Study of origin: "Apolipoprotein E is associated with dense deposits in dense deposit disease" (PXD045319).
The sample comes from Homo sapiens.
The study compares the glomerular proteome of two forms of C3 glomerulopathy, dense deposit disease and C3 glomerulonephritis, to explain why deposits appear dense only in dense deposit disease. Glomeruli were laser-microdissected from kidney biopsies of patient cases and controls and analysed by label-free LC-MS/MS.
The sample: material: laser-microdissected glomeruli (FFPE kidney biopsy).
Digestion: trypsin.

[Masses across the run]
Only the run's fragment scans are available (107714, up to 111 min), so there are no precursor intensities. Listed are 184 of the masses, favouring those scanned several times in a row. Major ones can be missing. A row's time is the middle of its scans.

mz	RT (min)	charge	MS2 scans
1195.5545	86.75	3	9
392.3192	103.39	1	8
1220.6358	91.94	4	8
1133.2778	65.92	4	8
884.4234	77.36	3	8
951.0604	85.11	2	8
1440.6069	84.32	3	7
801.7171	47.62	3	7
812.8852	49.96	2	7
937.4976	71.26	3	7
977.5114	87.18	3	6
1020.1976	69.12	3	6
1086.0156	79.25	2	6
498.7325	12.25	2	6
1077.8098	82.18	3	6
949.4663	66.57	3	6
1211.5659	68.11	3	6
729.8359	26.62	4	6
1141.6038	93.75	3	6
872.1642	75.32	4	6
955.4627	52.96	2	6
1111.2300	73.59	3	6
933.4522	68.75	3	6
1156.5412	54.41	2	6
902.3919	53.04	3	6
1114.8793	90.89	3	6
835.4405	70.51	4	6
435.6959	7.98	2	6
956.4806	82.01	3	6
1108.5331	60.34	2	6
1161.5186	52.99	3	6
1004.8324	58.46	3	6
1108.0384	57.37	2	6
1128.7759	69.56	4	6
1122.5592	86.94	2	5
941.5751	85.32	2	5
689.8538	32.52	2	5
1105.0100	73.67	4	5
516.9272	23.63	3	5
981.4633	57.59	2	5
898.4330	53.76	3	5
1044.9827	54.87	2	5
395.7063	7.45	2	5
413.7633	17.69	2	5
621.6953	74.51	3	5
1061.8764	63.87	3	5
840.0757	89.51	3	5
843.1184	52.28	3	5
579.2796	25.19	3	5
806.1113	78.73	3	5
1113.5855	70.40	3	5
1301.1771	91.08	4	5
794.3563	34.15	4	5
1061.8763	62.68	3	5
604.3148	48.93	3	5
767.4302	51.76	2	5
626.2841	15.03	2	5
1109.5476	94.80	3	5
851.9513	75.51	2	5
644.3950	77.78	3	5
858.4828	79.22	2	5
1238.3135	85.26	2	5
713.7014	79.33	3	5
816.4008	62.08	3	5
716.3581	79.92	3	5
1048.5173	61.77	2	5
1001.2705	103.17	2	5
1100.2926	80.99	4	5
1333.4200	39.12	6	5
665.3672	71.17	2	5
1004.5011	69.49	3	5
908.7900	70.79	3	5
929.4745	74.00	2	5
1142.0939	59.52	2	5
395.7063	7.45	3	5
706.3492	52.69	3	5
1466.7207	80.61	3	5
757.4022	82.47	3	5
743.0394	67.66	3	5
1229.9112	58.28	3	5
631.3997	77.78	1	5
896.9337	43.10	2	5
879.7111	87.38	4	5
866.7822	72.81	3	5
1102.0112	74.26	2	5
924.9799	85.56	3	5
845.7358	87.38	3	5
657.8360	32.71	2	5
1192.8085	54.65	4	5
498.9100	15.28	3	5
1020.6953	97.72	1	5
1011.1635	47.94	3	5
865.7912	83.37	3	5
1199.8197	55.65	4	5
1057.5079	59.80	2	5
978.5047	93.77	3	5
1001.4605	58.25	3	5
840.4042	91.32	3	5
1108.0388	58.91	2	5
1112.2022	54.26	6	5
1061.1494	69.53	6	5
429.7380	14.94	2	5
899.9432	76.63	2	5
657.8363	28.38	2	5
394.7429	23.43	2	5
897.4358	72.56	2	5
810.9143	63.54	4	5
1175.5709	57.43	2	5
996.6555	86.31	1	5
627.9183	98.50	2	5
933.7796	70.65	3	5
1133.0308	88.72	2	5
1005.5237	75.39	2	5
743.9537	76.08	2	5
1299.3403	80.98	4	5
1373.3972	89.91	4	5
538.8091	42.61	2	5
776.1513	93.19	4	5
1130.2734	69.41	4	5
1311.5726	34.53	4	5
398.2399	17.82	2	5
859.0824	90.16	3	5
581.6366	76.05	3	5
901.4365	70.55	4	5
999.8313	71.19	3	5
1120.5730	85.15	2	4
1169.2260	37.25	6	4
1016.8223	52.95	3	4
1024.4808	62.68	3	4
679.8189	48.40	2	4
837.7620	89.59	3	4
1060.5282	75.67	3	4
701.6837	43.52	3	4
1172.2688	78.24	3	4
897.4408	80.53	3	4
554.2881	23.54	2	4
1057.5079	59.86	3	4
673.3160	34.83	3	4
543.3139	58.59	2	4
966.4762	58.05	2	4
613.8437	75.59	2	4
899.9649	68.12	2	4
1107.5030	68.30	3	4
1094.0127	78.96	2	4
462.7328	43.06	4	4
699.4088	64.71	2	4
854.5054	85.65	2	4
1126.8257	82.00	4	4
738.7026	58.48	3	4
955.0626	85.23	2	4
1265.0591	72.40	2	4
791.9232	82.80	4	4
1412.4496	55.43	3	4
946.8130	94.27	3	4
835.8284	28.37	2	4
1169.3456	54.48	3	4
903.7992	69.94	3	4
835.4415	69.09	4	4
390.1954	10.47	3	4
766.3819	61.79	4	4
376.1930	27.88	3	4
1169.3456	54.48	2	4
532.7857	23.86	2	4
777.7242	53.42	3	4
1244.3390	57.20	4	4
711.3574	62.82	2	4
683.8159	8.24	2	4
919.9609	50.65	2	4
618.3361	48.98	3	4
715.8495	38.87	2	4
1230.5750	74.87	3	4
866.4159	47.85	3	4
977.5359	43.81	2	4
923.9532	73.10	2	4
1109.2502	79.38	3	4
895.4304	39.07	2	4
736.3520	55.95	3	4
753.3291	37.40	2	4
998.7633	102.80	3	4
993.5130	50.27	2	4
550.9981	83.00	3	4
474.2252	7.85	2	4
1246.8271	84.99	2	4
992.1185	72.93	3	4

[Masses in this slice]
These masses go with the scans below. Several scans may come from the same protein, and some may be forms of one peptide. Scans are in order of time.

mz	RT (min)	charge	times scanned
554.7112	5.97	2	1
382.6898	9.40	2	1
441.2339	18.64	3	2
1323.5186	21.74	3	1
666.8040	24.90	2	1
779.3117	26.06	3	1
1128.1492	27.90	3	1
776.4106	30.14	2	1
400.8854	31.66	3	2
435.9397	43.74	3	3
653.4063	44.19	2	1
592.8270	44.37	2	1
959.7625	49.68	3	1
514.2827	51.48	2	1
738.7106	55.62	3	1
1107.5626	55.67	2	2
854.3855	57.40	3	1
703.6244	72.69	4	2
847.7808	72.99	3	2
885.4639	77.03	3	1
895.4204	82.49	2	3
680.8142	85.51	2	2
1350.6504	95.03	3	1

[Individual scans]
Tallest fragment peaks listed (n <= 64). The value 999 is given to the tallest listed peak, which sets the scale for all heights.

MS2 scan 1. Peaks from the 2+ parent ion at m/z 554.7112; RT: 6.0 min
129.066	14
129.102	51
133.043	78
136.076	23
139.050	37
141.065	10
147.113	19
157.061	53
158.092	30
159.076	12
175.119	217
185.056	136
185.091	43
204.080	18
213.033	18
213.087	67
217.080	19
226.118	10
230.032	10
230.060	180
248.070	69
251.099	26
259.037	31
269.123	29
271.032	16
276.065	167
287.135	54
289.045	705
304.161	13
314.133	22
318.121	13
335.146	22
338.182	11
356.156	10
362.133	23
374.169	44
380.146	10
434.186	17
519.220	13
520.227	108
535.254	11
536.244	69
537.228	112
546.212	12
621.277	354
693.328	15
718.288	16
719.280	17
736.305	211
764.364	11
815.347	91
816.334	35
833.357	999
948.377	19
Fragment ions: 175.119 y1 +R; 335.146 y2 +C[+57.0215]; 520.227 y4 +GQ; 621.277 y5 +T; 736.305 y6 +D; 833.357 y7 +P; 948.377 y8 +D; 276.065 b2 +C[+57.0215]D; 158.092 y1-NH3; 318.121 y2-NH3; 718.288 y6-H2O; 719.280 y6-NH3; 815.347 y7-H2O; 816.334 y7-NH3; 133.043 a1; 248.070 a2; 141.065 int TG-H2O; 159.076 int TG; 185.091 int DP-CO; 213.087 int DP; 217.080 int DT; 269.123 int TGQ-H2O; 287.135 int TGQ; 314.133 int PDT
Matches:
  C[+57.0215]DPDTGQC[+57.0215]R - 0.99
Source protein: Laminin subunit alpha-5 (LAMA5, O15230)

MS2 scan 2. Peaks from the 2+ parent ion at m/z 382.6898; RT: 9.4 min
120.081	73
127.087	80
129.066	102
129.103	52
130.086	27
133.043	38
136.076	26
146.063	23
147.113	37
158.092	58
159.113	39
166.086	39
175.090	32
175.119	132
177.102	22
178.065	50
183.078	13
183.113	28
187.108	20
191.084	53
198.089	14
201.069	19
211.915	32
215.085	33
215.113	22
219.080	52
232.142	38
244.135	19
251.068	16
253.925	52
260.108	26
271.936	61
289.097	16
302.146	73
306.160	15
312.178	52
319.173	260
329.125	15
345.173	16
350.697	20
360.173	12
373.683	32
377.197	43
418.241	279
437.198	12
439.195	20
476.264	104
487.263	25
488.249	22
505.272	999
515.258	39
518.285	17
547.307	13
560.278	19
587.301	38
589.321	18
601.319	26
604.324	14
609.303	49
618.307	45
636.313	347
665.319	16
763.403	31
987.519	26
Fragment ions: 175.119 y1 +R; 232.142 y2 +G; 319.173 y3 +S; 418.241 y4 +V; 505.272 y5 +S; 636.313 y6 +M; 129.066 b2 +GA; 260.108 b3 +M; 158.092 y1-NH3; 215.113 y2-NH3; 302.146 y3-NH3; 487.263 y5-H2O; 488.249 y5-NH3; 244.135 y5-H2O^2; 618.307 y6-H2O; 345.173 y7-H2O^2; 329.125 b4-H2O; 373.683 p-H2O^2; 159.113 int SV-CO; 187.108 int SV; 191.084 int MS-CO; 201.069 int MS-H2O; 219.080 int MS
Matches:
  GAMSVSGR - 0.99
Source protein: Laminin subunit alpha-5 (LAMA5, O15230)

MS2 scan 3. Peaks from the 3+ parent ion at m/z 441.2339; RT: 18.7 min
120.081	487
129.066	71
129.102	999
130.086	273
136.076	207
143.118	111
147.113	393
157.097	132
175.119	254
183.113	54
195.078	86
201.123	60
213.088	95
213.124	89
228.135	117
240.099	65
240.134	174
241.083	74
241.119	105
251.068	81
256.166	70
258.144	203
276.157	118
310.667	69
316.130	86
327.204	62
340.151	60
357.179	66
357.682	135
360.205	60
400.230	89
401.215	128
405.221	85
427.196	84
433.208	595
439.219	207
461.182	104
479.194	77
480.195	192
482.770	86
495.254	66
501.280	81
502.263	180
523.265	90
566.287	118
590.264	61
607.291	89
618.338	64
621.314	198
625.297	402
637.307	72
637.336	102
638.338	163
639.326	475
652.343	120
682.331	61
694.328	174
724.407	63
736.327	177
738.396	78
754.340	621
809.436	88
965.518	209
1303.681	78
Fragment ions: 175.119 y1 +R; 401.215 y3 +PQ[+0.9840]; 502.263 y4 +T; 639.326 y5 +H; 738.396 y6 +V; 809.436 y7 +A; 405.221 y7^2; 965.518 y9 +GV; 357.179 b3 +QEV; 621.314 y5-H2O; 240.099 b2-H2O; 241.083 b2-NH3; 340.151 b3-NH3; 495.254 b5-H2O; 566.287 b6-H2O; 228.135 int GVA; 256.166 int VGV; 327.204 int VGVA
Matches:
  QEVGVAVHTPQ[+0.9840]R - 0.98
Source protein: Laminin subunit alpha-5 (LAMA5, O15230)

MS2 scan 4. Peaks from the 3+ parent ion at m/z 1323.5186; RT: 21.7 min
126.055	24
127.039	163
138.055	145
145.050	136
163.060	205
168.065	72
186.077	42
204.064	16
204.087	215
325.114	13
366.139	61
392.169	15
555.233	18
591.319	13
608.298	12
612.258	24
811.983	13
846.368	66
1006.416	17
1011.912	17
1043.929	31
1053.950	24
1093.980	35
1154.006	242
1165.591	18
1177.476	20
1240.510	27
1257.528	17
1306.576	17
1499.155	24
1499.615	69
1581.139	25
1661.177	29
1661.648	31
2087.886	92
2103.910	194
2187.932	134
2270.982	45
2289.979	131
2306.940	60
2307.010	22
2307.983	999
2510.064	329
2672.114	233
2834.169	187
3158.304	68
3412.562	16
Fragment ions: 392.169 y3 +GC[+57.0215]R; 555.233 y4 +Y; 612.258 y5 +G; 846.368 y7 +PH; 1006.416 y8 +C[+57.0215]; 1240.510 y10 +SF; 608.298 b5; 138.055 HexNAc fragment; 168.065 HexNAc-2H2O; 186.077 HexNAc-H2O; 204.087 HexNAc; 366.139 HexHexNAc; 1154.006 Y1^2; 2103.910 Y0; 2307.010 Y1; 2510.064 Y2; 2672.114 Y3; 2834.169 Y4
Matches:
  VWQGHAN[+1864.6342]ASFC[+57.0215]PHGYGC[+57.0215]R - 0.90
Source protein: Laminin subunit alpha-5 (LAMA5, O15230)

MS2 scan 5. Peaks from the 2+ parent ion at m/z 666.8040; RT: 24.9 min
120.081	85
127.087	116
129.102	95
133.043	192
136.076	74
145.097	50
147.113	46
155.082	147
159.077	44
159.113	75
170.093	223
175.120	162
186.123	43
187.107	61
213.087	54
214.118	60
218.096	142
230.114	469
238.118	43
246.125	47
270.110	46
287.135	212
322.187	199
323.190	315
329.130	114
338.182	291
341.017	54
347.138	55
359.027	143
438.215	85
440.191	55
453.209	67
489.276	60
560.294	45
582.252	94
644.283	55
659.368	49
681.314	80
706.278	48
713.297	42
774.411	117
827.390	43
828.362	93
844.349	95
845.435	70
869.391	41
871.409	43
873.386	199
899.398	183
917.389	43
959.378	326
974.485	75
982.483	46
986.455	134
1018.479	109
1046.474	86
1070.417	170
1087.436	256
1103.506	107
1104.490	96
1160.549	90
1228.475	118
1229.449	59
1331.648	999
Fragment ions: 230.114 y2 +PN; 287.135 y3 +G; 873.386 y9; 986.455 y10 +I; 187.107 b2 +VS; 347.138 b3 +C[+57.0215]; 828.362 b8; 899.398 b9 +A; 1046.474 b10 +F; 1103.506 b11 +G; 213.087 y2-NH3; 270.110 y3-NH3; 329.130 b3-H2O; 159.113 a2; 871.409 a9; 1018.479 a10; 120.081 imm F; 133.043 imm C(cam)
Matches:
  VSC[+57.0215]ISSHGAFGPN - 0.99
Source protein: Laminin subunit alpha-5 (LAMA5, O15230)

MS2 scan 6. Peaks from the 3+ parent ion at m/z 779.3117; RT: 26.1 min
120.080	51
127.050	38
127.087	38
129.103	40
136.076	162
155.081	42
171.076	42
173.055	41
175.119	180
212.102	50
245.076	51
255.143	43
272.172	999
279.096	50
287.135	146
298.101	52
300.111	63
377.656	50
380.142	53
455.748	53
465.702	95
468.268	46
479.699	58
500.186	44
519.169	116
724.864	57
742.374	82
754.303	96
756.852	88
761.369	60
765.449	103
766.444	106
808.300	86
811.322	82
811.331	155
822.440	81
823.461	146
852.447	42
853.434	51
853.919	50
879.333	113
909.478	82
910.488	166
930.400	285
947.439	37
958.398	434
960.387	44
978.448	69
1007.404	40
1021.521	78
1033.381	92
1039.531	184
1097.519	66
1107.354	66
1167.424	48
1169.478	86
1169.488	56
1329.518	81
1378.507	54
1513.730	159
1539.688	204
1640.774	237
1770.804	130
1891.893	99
Fragment ions: 175.119 y1 +R; 272.172 y2 +P; 808.300 y6; 879.333 y7 +A; 1007.404 y8 +Q; 1167.424 y9 +C[+57.0215]; 1378.507 y11 +PN; 300.111 b2 +C[+39.9949]R; 754.303 b6; 377.656 b6^2; 811.331 b7 +G; 958.398 b8 +F; 479.699 b8^2; 1169.488 b10 +PN; 1329.518 b11 +C[+57.0215]; 255.143 y2-NH3; 380.142 b3-NH3; 930.400 a8; 127.087 int PG-CO; 155.081 int PG; 212.102 int PN; 500.186 int PNC[+57.0215]Q; 120.080 imm F; 136.076 imm Y
Matches:
  C[+39.9949]RPGYHGFPNC[+57.0215]QAC[+57.0215]TC[+57.0215]DPR - 0.75
  something unlisted - 0.25
Source protein: Laminin subunit alpha-5 (LAMA5, O15230), if the peptide is right

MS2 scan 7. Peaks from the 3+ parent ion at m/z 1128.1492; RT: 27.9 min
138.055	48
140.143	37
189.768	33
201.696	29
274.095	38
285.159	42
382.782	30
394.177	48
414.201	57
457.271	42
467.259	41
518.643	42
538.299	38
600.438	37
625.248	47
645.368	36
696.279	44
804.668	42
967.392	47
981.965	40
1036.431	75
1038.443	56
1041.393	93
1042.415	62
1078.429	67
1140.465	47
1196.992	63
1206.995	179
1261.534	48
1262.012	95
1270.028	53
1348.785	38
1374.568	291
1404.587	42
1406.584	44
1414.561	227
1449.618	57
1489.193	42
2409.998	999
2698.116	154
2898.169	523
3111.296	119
Fragment ions: 394.177 y3 +SC[+57.0215]K; 625.248 y5 +C[+57.0215]A; 696.279 y6 +A; 1041.393 y9 +C[+57.0215]GQ; 1140.465 y10 +V; 1374.568 y12 +PH; 2409.998 y21; 2698.116 y23 +C[+57.0215]Q; 2898.169 y25 +AE; 3111.296 y28 +GGV; 1196.992 y21-NH3^2; 467.259 b6-H2O; 538.299 b7-H2O; 285.159 int GGVA
Matches:
  GTLGGVAEC[+57.0215]QPGTGQC[+57.0215]FC[+57.0215]KPHVC[+57.0215]GQAC[+57.0215]ASC[+57.0215]K - 0.90
Source protein: Laminin subunit alpha-5 (LAMA5, O15230)

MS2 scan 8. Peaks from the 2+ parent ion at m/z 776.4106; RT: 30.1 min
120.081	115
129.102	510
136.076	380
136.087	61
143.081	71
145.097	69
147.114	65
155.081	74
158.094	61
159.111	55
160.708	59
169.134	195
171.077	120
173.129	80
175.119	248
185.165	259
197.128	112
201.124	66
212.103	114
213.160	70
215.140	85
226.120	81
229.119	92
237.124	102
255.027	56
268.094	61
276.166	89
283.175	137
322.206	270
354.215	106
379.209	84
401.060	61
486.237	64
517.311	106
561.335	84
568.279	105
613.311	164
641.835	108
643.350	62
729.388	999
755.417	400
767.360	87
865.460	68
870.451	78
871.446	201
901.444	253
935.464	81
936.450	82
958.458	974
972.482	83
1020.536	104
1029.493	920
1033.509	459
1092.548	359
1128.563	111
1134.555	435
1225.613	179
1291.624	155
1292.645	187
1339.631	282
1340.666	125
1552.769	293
Fragment ions: 175.119 y1 +R; 517.311 y4 +QTI; 729.388 y6 +PN[+0.9840]; 901.444 y8 +GD; 958.458 y9 +G; 1029.493 y10 +A; 1128.563 y11 +V; 1225.613 y12 +P; 613.311 y12^2; 213.160 b2 +LV; 158.094 y1-NH3; 185.165 a2; 212.103 int GGP
Matches:
  LVGGPVAGGDPN[+0.9840]QTIR - 0.90
  LVGGPVAGGDPNQ[+0.9840]TIR - 0.05
The fragments leave the site open.
Source protein: Laminin subunit alpha-5 (LAMA5, O15230)

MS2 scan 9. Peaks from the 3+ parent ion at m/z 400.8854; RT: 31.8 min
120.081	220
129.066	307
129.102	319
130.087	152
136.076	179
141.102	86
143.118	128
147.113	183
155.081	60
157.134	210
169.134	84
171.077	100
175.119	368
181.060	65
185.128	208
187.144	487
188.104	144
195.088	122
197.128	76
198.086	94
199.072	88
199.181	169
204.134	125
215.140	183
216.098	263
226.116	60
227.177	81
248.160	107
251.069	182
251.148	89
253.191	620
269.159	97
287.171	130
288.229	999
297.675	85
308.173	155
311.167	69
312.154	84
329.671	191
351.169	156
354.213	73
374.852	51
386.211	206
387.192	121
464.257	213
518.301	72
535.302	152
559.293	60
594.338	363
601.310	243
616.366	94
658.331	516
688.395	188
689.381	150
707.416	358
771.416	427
Fragment ions: 147.113 y1 +K; 204.134 y2 +G; 351.169 y3 +M[+15.9949]; 464.257 y4 +L; 601.310 y5 +H; 658.331 y6 +G; 329.671 y6^2; 771.416 y7 +L; 386.211 y7^2; 216.098 b2 +TN; 129.102 y1-H2O; 130.087 y1-NH3; 287.171 y3-CH4SO; 594.338 y6-CH4SO; 707.416 y7-CH4SO; 354.213 y7-CH4SO^2; 198.086 b2-H2O; 199.072 b2-NH3; 188.104 a2; 308.173 int LGH
Matches:
  TNTLLGHLM[+15.9949]GK - 0.99
Source protein: Laminin subunit alpha-5 (LAMA5, O15230)

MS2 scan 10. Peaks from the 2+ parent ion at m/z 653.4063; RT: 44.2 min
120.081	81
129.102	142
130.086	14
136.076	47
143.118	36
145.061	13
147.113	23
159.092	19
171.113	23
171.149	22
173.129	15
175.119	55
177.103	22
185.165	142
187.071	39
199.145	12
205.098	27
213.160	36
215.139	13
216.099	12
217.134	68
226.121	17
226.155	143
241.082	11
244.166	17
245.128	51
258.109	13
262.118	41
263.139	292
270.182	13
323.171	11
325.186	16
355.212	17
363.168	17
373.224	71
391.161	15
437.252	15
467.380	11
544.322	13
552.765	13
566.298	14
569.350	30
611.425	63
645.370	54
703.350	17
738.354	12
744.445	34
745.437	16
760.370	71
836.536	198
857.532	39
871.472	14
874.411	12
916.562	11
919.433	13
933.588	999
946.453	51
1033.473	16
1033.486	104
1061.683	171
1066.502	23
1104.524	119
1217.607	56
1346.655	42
Fragment ions: 175.119 y1 +R; 611.425 y5; 836.536 y7 +PQ; 933.588 y8 +P; 1061.683 y9 +K; 245.128 b2 +FP; 373.224 b3 +K; 916.562 y8-NH3; 355.212 b3-H2O; 217.134 a2; 226.121 int PQ; 226.155 int PK; 323.171 int PPQ; 645.370 int PKPPQP; 120.081 imm F
Matches:
  FPKPPQPIILR - 0.99
Source protein: Laminin subunit alpha-5 (LAMA5, O15230)
Probably co-isolated: LVGSQEELASWGHEYVR, 3+, precursor 653.99. Ions: 213.160 b2; 270.182 b3; 437.252 y3; 566.298 y4; 703.350 y5; 760.370 y6; 946.453 y7; 1033.486 y8; 1104.524 y9; 1217.607 y10; 1346.655 y11

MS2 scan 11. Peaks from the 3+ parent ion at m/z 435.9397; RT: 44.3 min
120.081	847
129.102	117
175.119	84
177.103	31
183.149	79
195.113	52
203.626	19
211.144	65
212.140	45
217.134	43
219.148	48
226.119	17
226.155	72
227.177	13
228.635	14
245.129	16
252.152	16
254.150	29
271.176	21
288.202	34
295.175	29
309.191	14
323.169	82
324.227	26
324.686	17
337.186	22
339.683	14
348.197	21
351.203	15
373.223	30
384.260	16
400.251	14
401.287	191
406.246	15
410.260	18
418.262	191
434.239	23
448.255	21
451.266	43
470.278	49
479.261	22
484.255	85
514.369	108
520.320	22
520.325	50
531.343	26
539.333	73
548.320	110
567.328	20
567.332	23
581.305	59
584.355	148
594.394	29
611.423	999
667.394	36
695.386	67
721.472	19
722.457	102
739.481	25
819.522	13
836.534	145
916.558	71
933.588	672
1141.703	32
The same neutral mass as scan 10, in a different charge state and at about the same time. The peaks in common include scan 10's b2, b3, y1, y5, y7 and y8.
Fragment ions: 175.119 y1 +R; 288.202 y2 +L; 401.287 y3 +I; 514.369 y4 +I; 611.423 y5 +P; 739.481 y6 +Q; 836.534 y7 +P; 933.588 y8 +P; 531.343 y9^2 +K; 245.129 b2 +FP; 373.223 b3 +K; 470.278 b4 +P; 567.328 b5 +P; 695.386 b6 +Q; 348.197 b6^2; 271.176 y2-NH3; 384.260 y3-NH3; 594.394 y5-NH3; 722.457 y6-NH3; 410.260 y7-NH3^2; 916.558 y8-NH3; 1141.703 y10-NH3; 339.683 b6-NH3^2; 217.134 a2; 539.333 a5; 667.394 a6; 183.149 int PI-CO; 195.113 int PP; 211.144 int PI; 226.119 int PQ; 226.155 int PK; 227.177 int II; 323.169 int PPQ; 324.227 int PII; 451.266 int KPPQ; 548.320 int PKPPQ; 120.081 imm F
Matches:
  FPKPPQPIILR - 0.99
Source protein: Laminin subunit alpha-5 (LAMA5, O15230)

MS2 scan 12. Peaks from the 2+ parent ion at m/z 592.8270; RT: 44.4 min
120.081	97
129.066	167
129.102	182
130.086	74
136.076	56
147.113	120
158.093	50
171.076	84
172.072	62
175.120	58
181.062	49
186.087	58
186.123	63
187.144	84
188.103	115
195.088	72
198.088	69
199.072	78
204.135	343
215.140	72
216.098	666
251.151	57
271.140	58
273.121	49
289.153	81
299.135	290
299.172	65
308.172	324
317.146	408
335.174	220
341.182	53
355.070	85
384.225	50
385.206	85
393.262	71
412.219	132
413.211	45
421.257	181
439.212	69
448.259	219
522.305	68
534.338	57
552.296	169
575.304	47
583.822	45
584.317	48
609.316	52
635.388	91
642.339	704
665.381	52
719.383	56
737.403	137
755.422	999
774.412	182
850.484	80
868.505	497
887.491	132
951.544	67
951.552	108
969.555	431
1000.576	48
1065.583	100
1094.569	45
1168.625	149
Compared with scan 9, this peptide measures about 15.99 Da lighter. Shared peaks include that scan's b2, y1 and y2. Shifted by that mass: scan 9's y3 to 335.174, y4 to 448.259, y6 to 642.339, y7 to 755.422.
Fragment ions: 147.113 y1 +K; 204.135 y2 +G; 335.174 y3 +M; 448.259 y4 +L; 642.339 y6 +GH; 755.422 y7 +L; 868.505 y8 +L; 969.555 y9 +T; 216.098 b2 +TN; 317.146 b3 +T; 850.484 b8; 129.102 y1-H2O; 130.086 y1-NH3; 186.123 y2-H2O; 951.544 y9-H2O; 1065.583 y10-H2O; 198.088 b2-H2O; 199.072 b2-NH3; 299.135 b3-H2O; 412.219 b4-H2O; 719.383 b7-H2O; 188.103 a2; 289.153 a3; 583.822 p-H2O^2; 584.317 p-NH3^2; 187.144 int TL-CO; 195.088 int GH; 215.140 int TL; 251.151 int HL; 308.172 int LGH; 421.257 int LLGH; 439.212 int GHLM
Matches:
  TNTLLGHLMGK - 0.99
Source protein: Laminin subunit alpha-5 (LAMA5, O15230)

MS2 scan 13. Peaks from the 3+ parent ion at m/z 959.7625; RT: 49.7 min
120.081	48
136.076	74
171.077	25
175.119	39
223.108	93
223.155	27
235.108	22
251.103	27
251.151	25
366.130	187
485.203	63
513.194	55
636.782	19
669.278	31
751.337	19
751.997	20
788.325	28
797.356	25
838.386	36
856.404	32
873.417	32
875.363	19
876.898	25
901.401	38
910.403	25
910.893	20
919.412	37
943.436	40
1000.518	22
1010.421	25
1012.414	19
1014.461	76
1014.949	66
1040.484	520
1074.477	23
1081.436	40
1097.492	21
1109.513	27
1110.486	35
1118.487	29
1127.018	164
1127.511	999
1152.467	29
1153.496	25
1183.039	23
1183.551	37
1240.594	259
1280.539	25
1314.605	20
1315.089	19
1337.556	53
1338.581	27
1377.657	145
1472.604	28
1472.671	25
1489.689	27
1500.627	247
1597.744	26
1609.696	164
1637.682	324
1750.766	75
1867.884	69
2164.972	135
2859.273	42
Fragment ions: 175.119 y1 +R; 856.404 y7; 943.436 y8 +S; 1040.484 y9 +P; 1127.511 y10 +S; 1240.594 y11 +I; 1377.657 y12 +H; 1597.744 y14 +GY; 1867.884 y17 +AAQ; 1014.461 y18^2 +C[+57.0215]; 2164.972 y19 +H; 1183.039 y21^2 +IS; 251.103 b2 +SY; 366.130 b3 +D; 513.194 b4 +F; 1010.421 b8; 1081.436 b9 +A; 1152.467 b10 +A; 1280.539 b11 +Q; 1337.556 b12 +G; 669.278 b12^2; 1500.627 b13 +Y; 1637.682 b14 +H; 1750.766 b15 +I; 919.412 b16^2 +S; 838.386 y7-H2O; 1109.513 y10-H2O; 1110.486 y10-NH3; 1074.477 y19-NH3^2; 910.403 b16-H2O^2; 910.893 b16-NH3^2; 223.108 a2; 485.203 a4; 1609.696 a14; 223.155 int HI-CO; 251.151 int HI; 120.081 imm F; 136.076 imm Y; 1183.551 y21^2 iso1
Matches:
  SYDFISHC[+57.0215]AAQGYHISPSSSSLFC[+57.0215]R - 0.99
Source protein: Laminin subunit alpha-5 (LAMA5, O15230)

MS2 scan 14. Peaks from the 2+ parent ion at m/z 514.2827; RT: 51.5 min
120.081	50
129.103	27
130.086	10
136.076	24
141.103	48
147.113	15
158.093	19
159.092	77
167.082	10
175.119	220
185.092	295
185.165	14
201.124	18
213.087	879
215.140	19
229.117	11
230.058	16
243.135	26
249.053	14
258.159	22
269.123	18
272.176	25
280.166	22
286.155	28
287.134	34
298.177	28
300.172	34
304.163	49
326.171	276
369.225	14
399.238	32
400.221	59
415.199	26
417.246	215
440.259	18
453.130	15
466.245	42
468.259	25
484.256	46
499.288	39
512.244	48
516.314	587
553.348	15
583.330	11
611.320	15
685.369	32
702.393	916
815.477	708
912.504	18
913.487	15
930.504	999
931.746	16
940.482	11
Fragment ions: 175.119 y1 +R; 304.163 y2 +E; 417.246 y3 +L; 516.314 y4 +V; 702.393 y5 +W; 815.477 y6 +L; 930.504 y7 +D; 213.087 b2 +PD; 326.171 b3 +L; 611.320 b5 +WV; 158.093 y1-NH3; 286.155 y2-H2O; 287.134 y2-NH3; 399.238 y3-H2O; 400.221 y3-NH3; 499.288 y4-NH3; 685.369 y5-NH3; 185.092 a2; 298.177 a3; 201.124 int DL-CO; 215.140 int LE-CO; 229.117 int DL; 243.135 int LE; 272.176 int LW-CO; 300.172 int LW; 415.199 int DLW; 159.092 imm W
Matches:
  PDLWVLER - 0.99
Source protein: Laminin subunit alpha-5 (LAMA5, O15230) (or a close relative)

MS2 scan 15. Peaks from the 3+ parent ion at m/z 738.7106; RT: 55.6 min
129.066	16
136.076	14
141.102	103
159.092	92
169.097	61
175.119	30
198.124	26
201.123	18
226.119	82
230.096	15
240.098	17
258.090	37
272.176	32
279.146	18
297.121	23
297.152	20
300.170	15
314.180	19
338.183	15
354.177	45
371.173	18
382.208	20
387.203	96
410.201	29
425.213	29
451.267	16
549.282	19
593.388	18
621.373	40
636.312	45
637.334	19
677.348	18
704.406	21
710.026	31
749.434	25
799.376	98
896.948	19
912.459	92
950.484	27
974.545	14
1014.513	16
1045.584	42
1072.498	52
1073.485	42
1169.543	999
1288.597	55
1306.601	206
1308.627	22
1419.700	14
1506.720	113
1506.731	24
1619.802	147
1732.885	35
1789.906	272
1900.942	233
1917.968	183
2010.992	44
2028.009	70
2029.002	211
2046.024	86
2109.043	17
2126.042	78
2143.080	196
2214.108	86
Fragment ions: 175.119 y1 +R; 549.282 y4 +TLC[+57.0215]; 636.312 y5 +S; 799.376 y6 +Y; 912.459 y7 +L; 1072.498 y8 +C[+57.0215]; 1169.543 y9 +P; 1306.601 y10 +H; 1506.720 y12 +SL; 1619.802 y13 +L; 1732.885 y14 +L; 1789.906 y15 +G; 1917.968 y16 +Q; 2046.024 y17 +Q; 2143.080 y18 +P; 169.097 b2 +AP; 297.152 b3 +Q; 425.213 b4 +Q; 1045.584 b10; 1288.597 y10-H2O; 1900.942 y16-NH3; 950.484 y16-H2O^2; 2028.009 y17-H2O; 2029.002 y17-NH3; 1014.513 y17-H2O^2; 2126.042 y18-NH3; 279.146 b3-H2O; 141.102 a2; 2214.108 p; 198.124 int PQ-CO; 201.123 int LS; 226.119 int PQ; 230.096 int PC[+57.0215]-CO; 258.090 int PC[+57.0215]; 338.183 int SLH; 354.177 int PQQ; 371.173 int PC[+57.0215]L; 451.267 int LSLH; 136.076 imm Y
Matches:
  APQQGLLSLHPC[+57.0215]LYSTLC[+57.0215]R - 0.99
Source protein: Laminin subunit alpha-5 (LAMA5, O15230)

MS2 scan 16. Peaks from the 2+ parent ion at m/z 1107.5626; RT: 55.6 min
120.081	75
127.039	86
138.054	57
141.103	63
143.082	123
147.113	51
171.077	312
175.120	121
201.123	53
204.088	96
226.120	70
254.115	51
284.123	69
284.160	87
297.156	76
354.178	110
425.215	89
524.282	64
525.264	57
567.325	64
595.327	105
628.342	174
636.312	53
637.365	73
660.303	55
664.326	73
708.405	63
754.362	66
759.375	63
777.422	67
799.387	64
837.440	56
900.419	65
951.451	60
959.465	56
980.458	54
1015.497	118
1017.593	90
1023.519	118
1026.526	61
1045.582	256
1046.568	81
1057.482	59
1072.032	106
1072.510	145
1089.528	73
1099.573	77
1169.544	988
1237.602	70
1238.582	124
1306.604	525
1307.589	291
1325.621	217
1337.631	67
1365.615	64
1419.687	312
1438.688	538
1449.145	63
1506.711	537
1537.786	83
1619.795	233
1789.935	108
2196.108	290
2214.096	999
The same neutral mass as scan 15, in a different charge state and at about the same time. Recurring here: scan 15's y5, y6, y8, y9, y10, y12, y13 and y15.
Fragment ions: 175.120 y1 +R; 636.312 y5; 799.387 y6 +Y; 1072.510 y8 +C[+57.0215]L; 1169.544 y9 +P; 1306.604 y10 +H; 1419.687 y11 +L; 1506.711 y12 +S; 1619.795 y13 +L; 1789.935 y15 +GL; 1023.519 y17^2 +QQ; 1072.032 y18^2 +P; 297.156 b3 +APQ; 425.215 b4 +Q; 595.327 b6 +GL; 708.405 b7 +L; 1045.582 b10 +SLH; 777.422 b8-H2O; 141.103 a2; 567.325 a6; 1017.593 a10; 201.123 int LS; 226.120 int PQ; 354.178 int PQQ; 524.282 int PQQGL; 637.365 int PQQGLL
Matches:
  APQQGLLSLHPC[+57.0215]LYSTLC[+57.0215]R - 0.99
Source protein: Laminin subunit alpha-5 (LAMA5, O15230)

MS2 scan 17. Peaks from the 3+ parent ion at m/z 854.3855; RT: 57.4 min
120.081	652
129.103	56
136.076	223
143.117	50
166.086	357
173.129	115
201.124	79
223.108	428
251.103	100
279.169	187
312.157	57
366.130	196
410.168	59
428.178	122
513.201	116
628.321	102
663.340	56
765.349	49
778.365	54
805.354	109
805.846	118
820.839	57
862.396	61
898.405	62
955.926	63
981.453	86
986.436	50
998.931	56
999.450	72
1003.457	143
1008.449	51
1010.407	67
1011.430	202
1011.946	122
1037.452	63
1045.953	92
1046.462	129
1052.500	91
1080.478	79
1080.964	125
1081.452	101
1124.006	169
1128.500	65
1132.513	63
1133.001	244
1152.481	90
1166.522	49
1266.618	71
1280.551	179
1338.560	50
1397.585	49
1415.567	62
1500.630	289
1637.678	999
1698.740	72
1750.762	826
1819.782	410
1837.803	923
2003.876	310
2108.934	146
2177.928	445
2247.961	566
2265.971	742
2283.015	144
Relative to scan 13, the neutral mass is about 316.13 Da lighter. Recurring here: scan 13's b4, b8, b9, b10, b11, b13, b14 and b15.
Fragment ions: 166.086 y1 +F; 279.169 y2 +L; 251.103 b2 +SY; 366.130 b3 +D; 513.201 b4 +F; 1010.407 b8; 1081.452 b9 +A; 1152.481 b10 +A; 1280.551 b11 +Q; 1500.630 b13 +GY; 1637.678 b14 +H; 1750.762 b15 +I; 1837.803 b16 +S; 1011.430 b18^2 +PS; 2108.934 b19 +S; 2283.015 b21 +SS; 1819.782 b16-H2O; 2003.876 b18-H2O; 1045.953 b19-H2O^2; 1046.462 b19-NH3^2; 2177.928 b20-H2O; 2265.971 b21-NH3; 1133.001 b21-H2O^2; 223.108 a2; 173.129 int IS-CO; 201.124 int IS; 120.081 imm F; 136.076 imm Y
Matches:
  SYDFISHC[+57.0215]AAQGYHISPSSSSLF - 0.99
Source protein: Laminin subunit alpha-5 (LAMA5, O15230)

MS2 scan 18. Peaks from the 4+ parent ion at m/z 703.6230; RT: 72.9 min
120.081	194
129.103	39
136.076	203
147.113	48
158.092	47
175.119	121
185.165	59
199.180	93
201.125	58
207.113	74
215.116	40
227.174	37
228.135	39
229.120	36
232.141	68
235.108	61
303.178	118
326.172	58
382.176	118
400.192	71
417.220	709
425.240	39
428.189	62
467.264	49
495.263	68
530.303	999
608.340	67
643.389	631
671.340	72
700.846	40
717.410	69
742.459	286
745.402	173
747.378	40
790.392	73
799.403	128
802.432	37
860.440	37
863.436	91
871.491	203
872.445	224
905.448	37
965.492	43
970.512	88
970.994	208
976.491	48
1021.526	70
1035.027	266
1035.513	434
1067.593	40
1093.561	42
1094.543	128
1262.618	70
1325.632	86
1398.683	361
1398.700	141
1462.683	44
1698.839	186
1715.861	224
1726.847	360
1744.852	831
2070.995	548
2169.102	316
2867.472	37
Fragment ions: 175.119 y1 +R; 232.141 y2 +G; 303.178 y3 +A; 417.220 y4 +N; 530.303 y5 +I; 643.389 y6 +L; 742.459 y7 +V; 871.491 y8 +E; 235.108 b2 +YA; 382.176 b3 +F; 495.263 b4 +L; 608.340 b5 +L; 745.402 b6 +H; 802.432 b7 +G; 965.492 b8 +Y; 1094.543 b9 +Q[+0.9840]; 1262.618 b11 +PA; 799.403 b14^2 +HPT; 1744.852 b15 +F; 970.994 b17^2 +PV; 1035.513 b18^2 +E; 2169.102 b19 +V; 158.092 y1-NH3; 215.116 y2-NH3; 400.192 y4-NH3; 1093.561 y20-H2O^2; 790.392 b14-H2O^2; 1726.847 b15-H2O; 207.113 a2; 467.264 a4; 717.410 a6; 199.180 int LL-CO; 201.125 int VE-CO; 227.174 int LL; 228.135 int IN; 229.120 int VE; 326.172 int PVE; 425.240 int PVEV; 671.340 int PTFPVE; 120.081 imm F; 136.076 imm Y
Matches:
  YAFLLHGYQ[+0.9840]PAHPTFPVEVLINAGR - 0.90
Source protein: Laminin subunit alpha-5 (LAMA5, O15230)

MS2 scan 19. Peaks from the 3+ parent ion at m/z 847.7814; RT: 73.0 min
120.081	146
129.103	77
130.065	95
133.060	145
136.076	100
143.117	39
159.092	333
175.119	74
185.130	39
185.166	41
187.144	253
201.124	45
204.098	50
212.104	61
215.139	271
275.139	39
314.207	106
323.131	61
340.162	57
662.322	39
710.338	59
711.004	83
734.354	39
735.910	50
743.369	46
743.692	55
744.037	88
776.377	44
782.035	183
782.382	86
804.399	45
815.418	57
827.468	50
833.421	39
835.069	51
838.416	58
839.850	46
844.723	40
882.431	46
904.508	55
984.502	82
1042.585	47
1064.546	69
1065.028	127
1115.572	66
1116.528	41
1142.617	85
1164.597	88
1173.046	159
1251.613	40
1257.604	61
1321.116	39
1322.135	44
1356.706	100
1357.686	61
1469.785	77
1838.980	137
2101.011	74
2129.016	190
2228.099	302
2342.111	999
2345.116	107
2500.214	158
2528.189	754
Fragment ions: 175.119 y1 +R; 904.508 y8; 1142.617 y10 +TH; 1356.706 y12 +DV; 1469.785 y13 +L; 827.468 y15^2 +AL; 2129.016 y19; 1065.028 y19^2; 2228.099 y20 +V; 215.139 b2 +TL; 314.207 b3 +V; 187.144 a2
Matches:
  TLVVC[+57.0215]EGQ[+0.9840]ALLDVTHSELTVTVR - 0.75
  TLVVC[+57.0215]EGQALLDVTHSELTVTVR as its M+1 isotope - 0.10
  something unlisted - 0.15
Either deamidation, or the instrument picked a heavier isotope.
Source protein: Laminin subunit alpha-5 (LAMA5, O15230)

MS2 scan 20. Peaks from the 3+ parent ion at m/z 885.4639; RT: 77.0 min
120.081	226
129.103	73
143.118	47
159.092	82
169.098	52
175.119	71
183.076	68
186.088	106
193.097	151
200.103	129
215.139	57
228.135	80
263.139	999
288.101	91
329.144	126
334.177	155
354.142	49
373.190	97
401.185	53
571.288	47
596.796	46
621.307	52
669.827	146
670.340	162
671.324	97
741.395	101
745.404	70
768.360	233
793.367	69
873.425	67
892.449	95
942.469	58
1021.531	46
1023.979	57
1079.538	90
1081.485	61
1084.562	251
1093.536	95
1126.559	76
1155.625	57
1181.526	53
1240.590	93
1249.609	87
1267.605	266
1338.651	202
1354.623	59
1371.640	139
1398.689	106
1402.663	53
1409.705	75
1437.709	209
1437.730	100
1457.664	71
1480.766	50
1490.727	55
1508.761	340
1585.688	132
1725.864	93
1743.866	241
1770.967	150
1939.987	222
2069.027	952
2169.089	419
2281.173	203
Fragment ions: 745.404 b6; 1093.536 b9 +GYQ; 1398.689 b12 +PAH; 1743.866 b15 +PTF; 1939.987 b17 +PV; 2069.027 b18 +E; 1084.562 b19^2 +V; 2281.173 b20 +L; 1725.864 b15-H2O; 120.081 imm F
Matches:
  YAFLLHGYQPAHPTFPVEVLINAG - 0.50
  something unlisted - 0.50
Source protein: Laminin subunit alpha-5 (LAMA5, O15230), if the peptide is right

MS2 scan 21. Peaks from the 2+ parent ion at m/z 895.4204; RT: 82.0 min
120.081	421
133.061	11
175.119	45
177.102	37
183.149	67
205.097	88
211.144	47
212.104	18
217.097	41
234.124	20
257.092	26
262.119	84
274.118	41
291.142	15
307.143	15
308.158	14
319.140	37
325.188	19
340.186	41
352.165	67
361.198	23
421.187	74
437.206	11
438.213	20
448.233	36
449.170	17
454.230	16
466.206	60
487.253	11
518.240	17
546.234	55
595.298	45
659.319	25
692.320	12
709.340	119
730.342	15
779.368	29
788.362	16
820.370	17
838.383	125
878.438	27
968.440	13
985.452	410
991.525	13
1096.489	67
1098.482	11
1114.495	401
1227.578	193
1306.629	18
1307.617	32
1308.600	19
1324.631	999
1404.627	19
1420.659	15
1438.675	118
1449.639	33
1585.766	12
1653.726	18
Fragment ions: 175.119 y1 +R; 361.198 y2 +W; 448.233 y3 +S; 595.298 y4 +F; 709.340 y5 +N; 838.383 y6 +E; 985.452 y7 +F; 1114.495 y8 +E; 1227.578 y9 +L; 1324.631 y10 +P; 1438.675 y11 +N; 205.097 b2 +FG; 352.165 b3 +F; 466.206 b4 +N; 692.320 y5-NH3; 820.370 y6-H2O; 1096.489 y8-H2O; 1306.629 y10-H2O; 1420.659 y11-H2O; 546.234 b5-NH3; 659.319 b6-NH3; 788.362 b7-NH3; 177.102 a2; 438.213 a4; 183.149 int PL-CO; 211.144 int PL; 212.104 int NP; 234.124 int FN-CO; 262.119 int FN; 274.118 int SW; 319.140 int GFN; 325.188 int NPL; 340.186 int PLE; 421.187 int FSW; 454.230 int NPLE; 487.253 int PLEF; 730.342 int PLEFEN; 120.081 imm F
Matches:
  FGFNPLEFENFSWR - 0.99
Source protein: Laminin subunit alpha-5 (LAMA5, O15230)

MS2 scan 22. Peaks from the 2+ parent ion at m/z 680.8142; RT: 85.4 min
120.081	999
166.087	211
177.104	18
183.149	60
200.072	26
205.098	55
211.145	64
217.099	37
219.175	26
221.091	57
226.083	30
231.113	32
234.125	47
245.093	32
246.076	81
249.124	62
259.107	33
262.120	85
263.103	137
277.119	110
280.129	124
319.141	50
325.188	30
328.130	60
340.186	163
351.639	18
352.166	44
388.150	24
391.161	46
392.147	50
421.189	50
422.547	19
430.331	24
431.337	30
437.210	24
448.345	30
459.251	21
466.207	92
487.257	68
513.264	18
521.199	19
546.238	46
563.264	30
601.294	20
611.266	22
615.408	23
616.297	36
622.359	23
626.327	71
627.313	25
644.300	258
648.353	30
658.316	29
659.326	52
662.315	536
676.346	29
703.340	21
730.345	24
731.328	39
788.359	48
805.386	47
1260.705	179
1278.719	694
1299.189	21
Relative to scan 21, this peptide measures about 429.21 Da lighter. The peaks in common include scan 21's b2, b3 and b4. Moved by the same mass: scan 21's y4 to 166.087 (y1 here), y5 to 280.129 (y2 here).
Fragment ions: 166.087 y1 +F; 280.129 y2 +N; 205.098 b2 +FG; 352.166 b3 +F; 466.207 b4 +N; 563.264 b5 +P; 676.346 b6 +L; 805.386 b7 +E; 262.120 y2-H2O; 263.103 y2-NH3; 391.161 y3-H2O; 392.147 y3-NH3; 546.238 b5-NH3; 659.326 b6-NH3; 788.359 b7-NH3; 177.104 a2; 648.353 a6; 319.141 int GFN; 325.188 int NPL; 340.186 int PLE; 487.257 int PLEF; 616.297 int PLEFE; 730.345 int PLEFEN; 120.081 imm F
Matches:
  FGFNPLEFENF - 0.99
Source protein: Laminin subunit alpha-5 (LAMA5, O15230)

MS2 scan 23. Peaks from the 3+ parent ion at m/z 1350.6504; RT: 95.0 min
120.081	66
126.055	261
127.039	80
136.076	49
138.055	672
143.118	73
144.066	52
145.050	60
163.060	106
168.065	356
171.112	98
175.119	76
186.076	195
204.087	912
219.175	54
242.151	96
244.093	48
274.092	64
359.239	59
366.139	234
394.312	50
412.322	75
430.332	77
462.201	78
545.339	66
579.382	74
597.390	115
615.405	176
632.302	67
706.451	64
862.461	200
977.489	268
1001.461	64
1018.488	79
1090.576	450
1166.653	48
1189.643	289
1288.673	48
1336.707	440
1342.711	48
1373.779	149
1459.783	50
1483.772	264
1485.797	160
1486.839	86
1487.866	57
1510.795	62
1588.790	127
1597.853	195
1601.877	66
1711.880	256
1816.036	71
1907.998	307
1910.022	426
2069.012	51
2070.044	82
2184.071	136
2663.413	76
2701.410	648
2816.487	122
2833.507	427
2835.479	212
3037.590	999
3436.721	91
Fragment ions: no assignments
Matches: none found

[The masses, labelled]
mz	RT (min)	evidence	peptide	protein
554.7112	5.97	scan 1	C[+57.0215]DPDTGQC[+57.0215]R	LAMA5
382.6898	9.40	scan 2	GAMSVSGR	LAMA5
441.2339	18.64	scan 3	QEVGVAVHTPQ[+0.9840]R	LAMA5
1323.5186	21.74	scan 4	VWQGHAN[+1864.6342]ASFC[+57.0215]PHGYGC[+57.0215]R	LAMA5
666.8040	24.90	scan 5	VSC[+57.0215]ISSHGAFGPN	LAMA5
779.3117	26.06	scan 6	C[+39.9949]RPGYHGFPNC[+57.0215]QAC[+57.0215]TC[+57.0215]DPR (uncertain)	LAMA5, if the peptide is right
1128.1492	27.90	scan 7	GTLGGVAEC[+57.0215]QPGTGQC[+57.0215]FC[+57.0215]KPHVC[+57.0215]GQAC[+57.0215]ASC[+57.0215]K	LAMA5
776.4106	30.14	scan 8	LVGGPVAGGDPN[+0.9840]QTIR (site uncertain)	LAMA5
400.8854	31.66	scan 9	TNTLLGHLM[+15.9949]GK	LAMA5
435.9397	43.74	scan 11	FPKPPQPIILR	LAMA5
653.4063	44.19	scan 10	FPKPPQPIILR	LAMA5
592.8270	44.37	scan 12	TNTLLGHLMGK	LAMA5
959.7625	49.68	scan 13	SYDFISHC[+57.0215]AAQGYHISPSSSSLFC[+57.0215]R	LAMA5
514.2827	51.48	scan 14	PDLWVLER	LAMA5 (or a close relative)
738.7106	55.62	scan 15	APQQGLLSLHPC[+57.0215]LYSTLC[+57.0215]R	LAMA5
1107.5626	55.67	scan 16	APQQGLLSLHPC[+57.0215]LYSTLC[+57.0215]R	LAMA5
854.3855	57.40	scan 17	SYDFISHC[+57.0215]AAQGYHISPSSSSLF	LAMA5
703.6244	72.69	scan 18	YAFLLHGYQ[+0.9840]PAHPTFPVEVLINAGR	LAMA5
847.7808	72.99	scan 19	TLVVC[+57.0215]EGQ[+0.9840]ALLDVTHSELTVTVR (uncertain)	LAMA5
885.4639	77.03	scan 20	YAFLLHGYQPAHPTFPVEVLINAG (uncertain)	LAMA5, if the peptide is right
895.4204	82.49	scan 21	FGFNPLEFENFSWR	LAMA5
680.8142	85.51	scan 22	FGFNPLEFENF	LAMA5
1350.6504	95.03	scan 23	no label	-

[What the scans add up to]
- Scans 1, 2, 3, 4, 5, 7, 8, 9, 10, 11, 12, 13, 14, 15, 16, 17, 18, 19, 21 and 22: 17 peptides of Laminin subunit alpha-5 (LAMA5, O15230). These scans cover residues 84-99, 167-174, 266-276, 553-561, 782-812, 891-904, 938-945, 1122-1152, 1204-1216, 1225-1235, 1299-1364 and 1397-1421 of its 3695 residues. 1 of the peptides could also come from a close relative. Scans 6 and 20 may belong here too.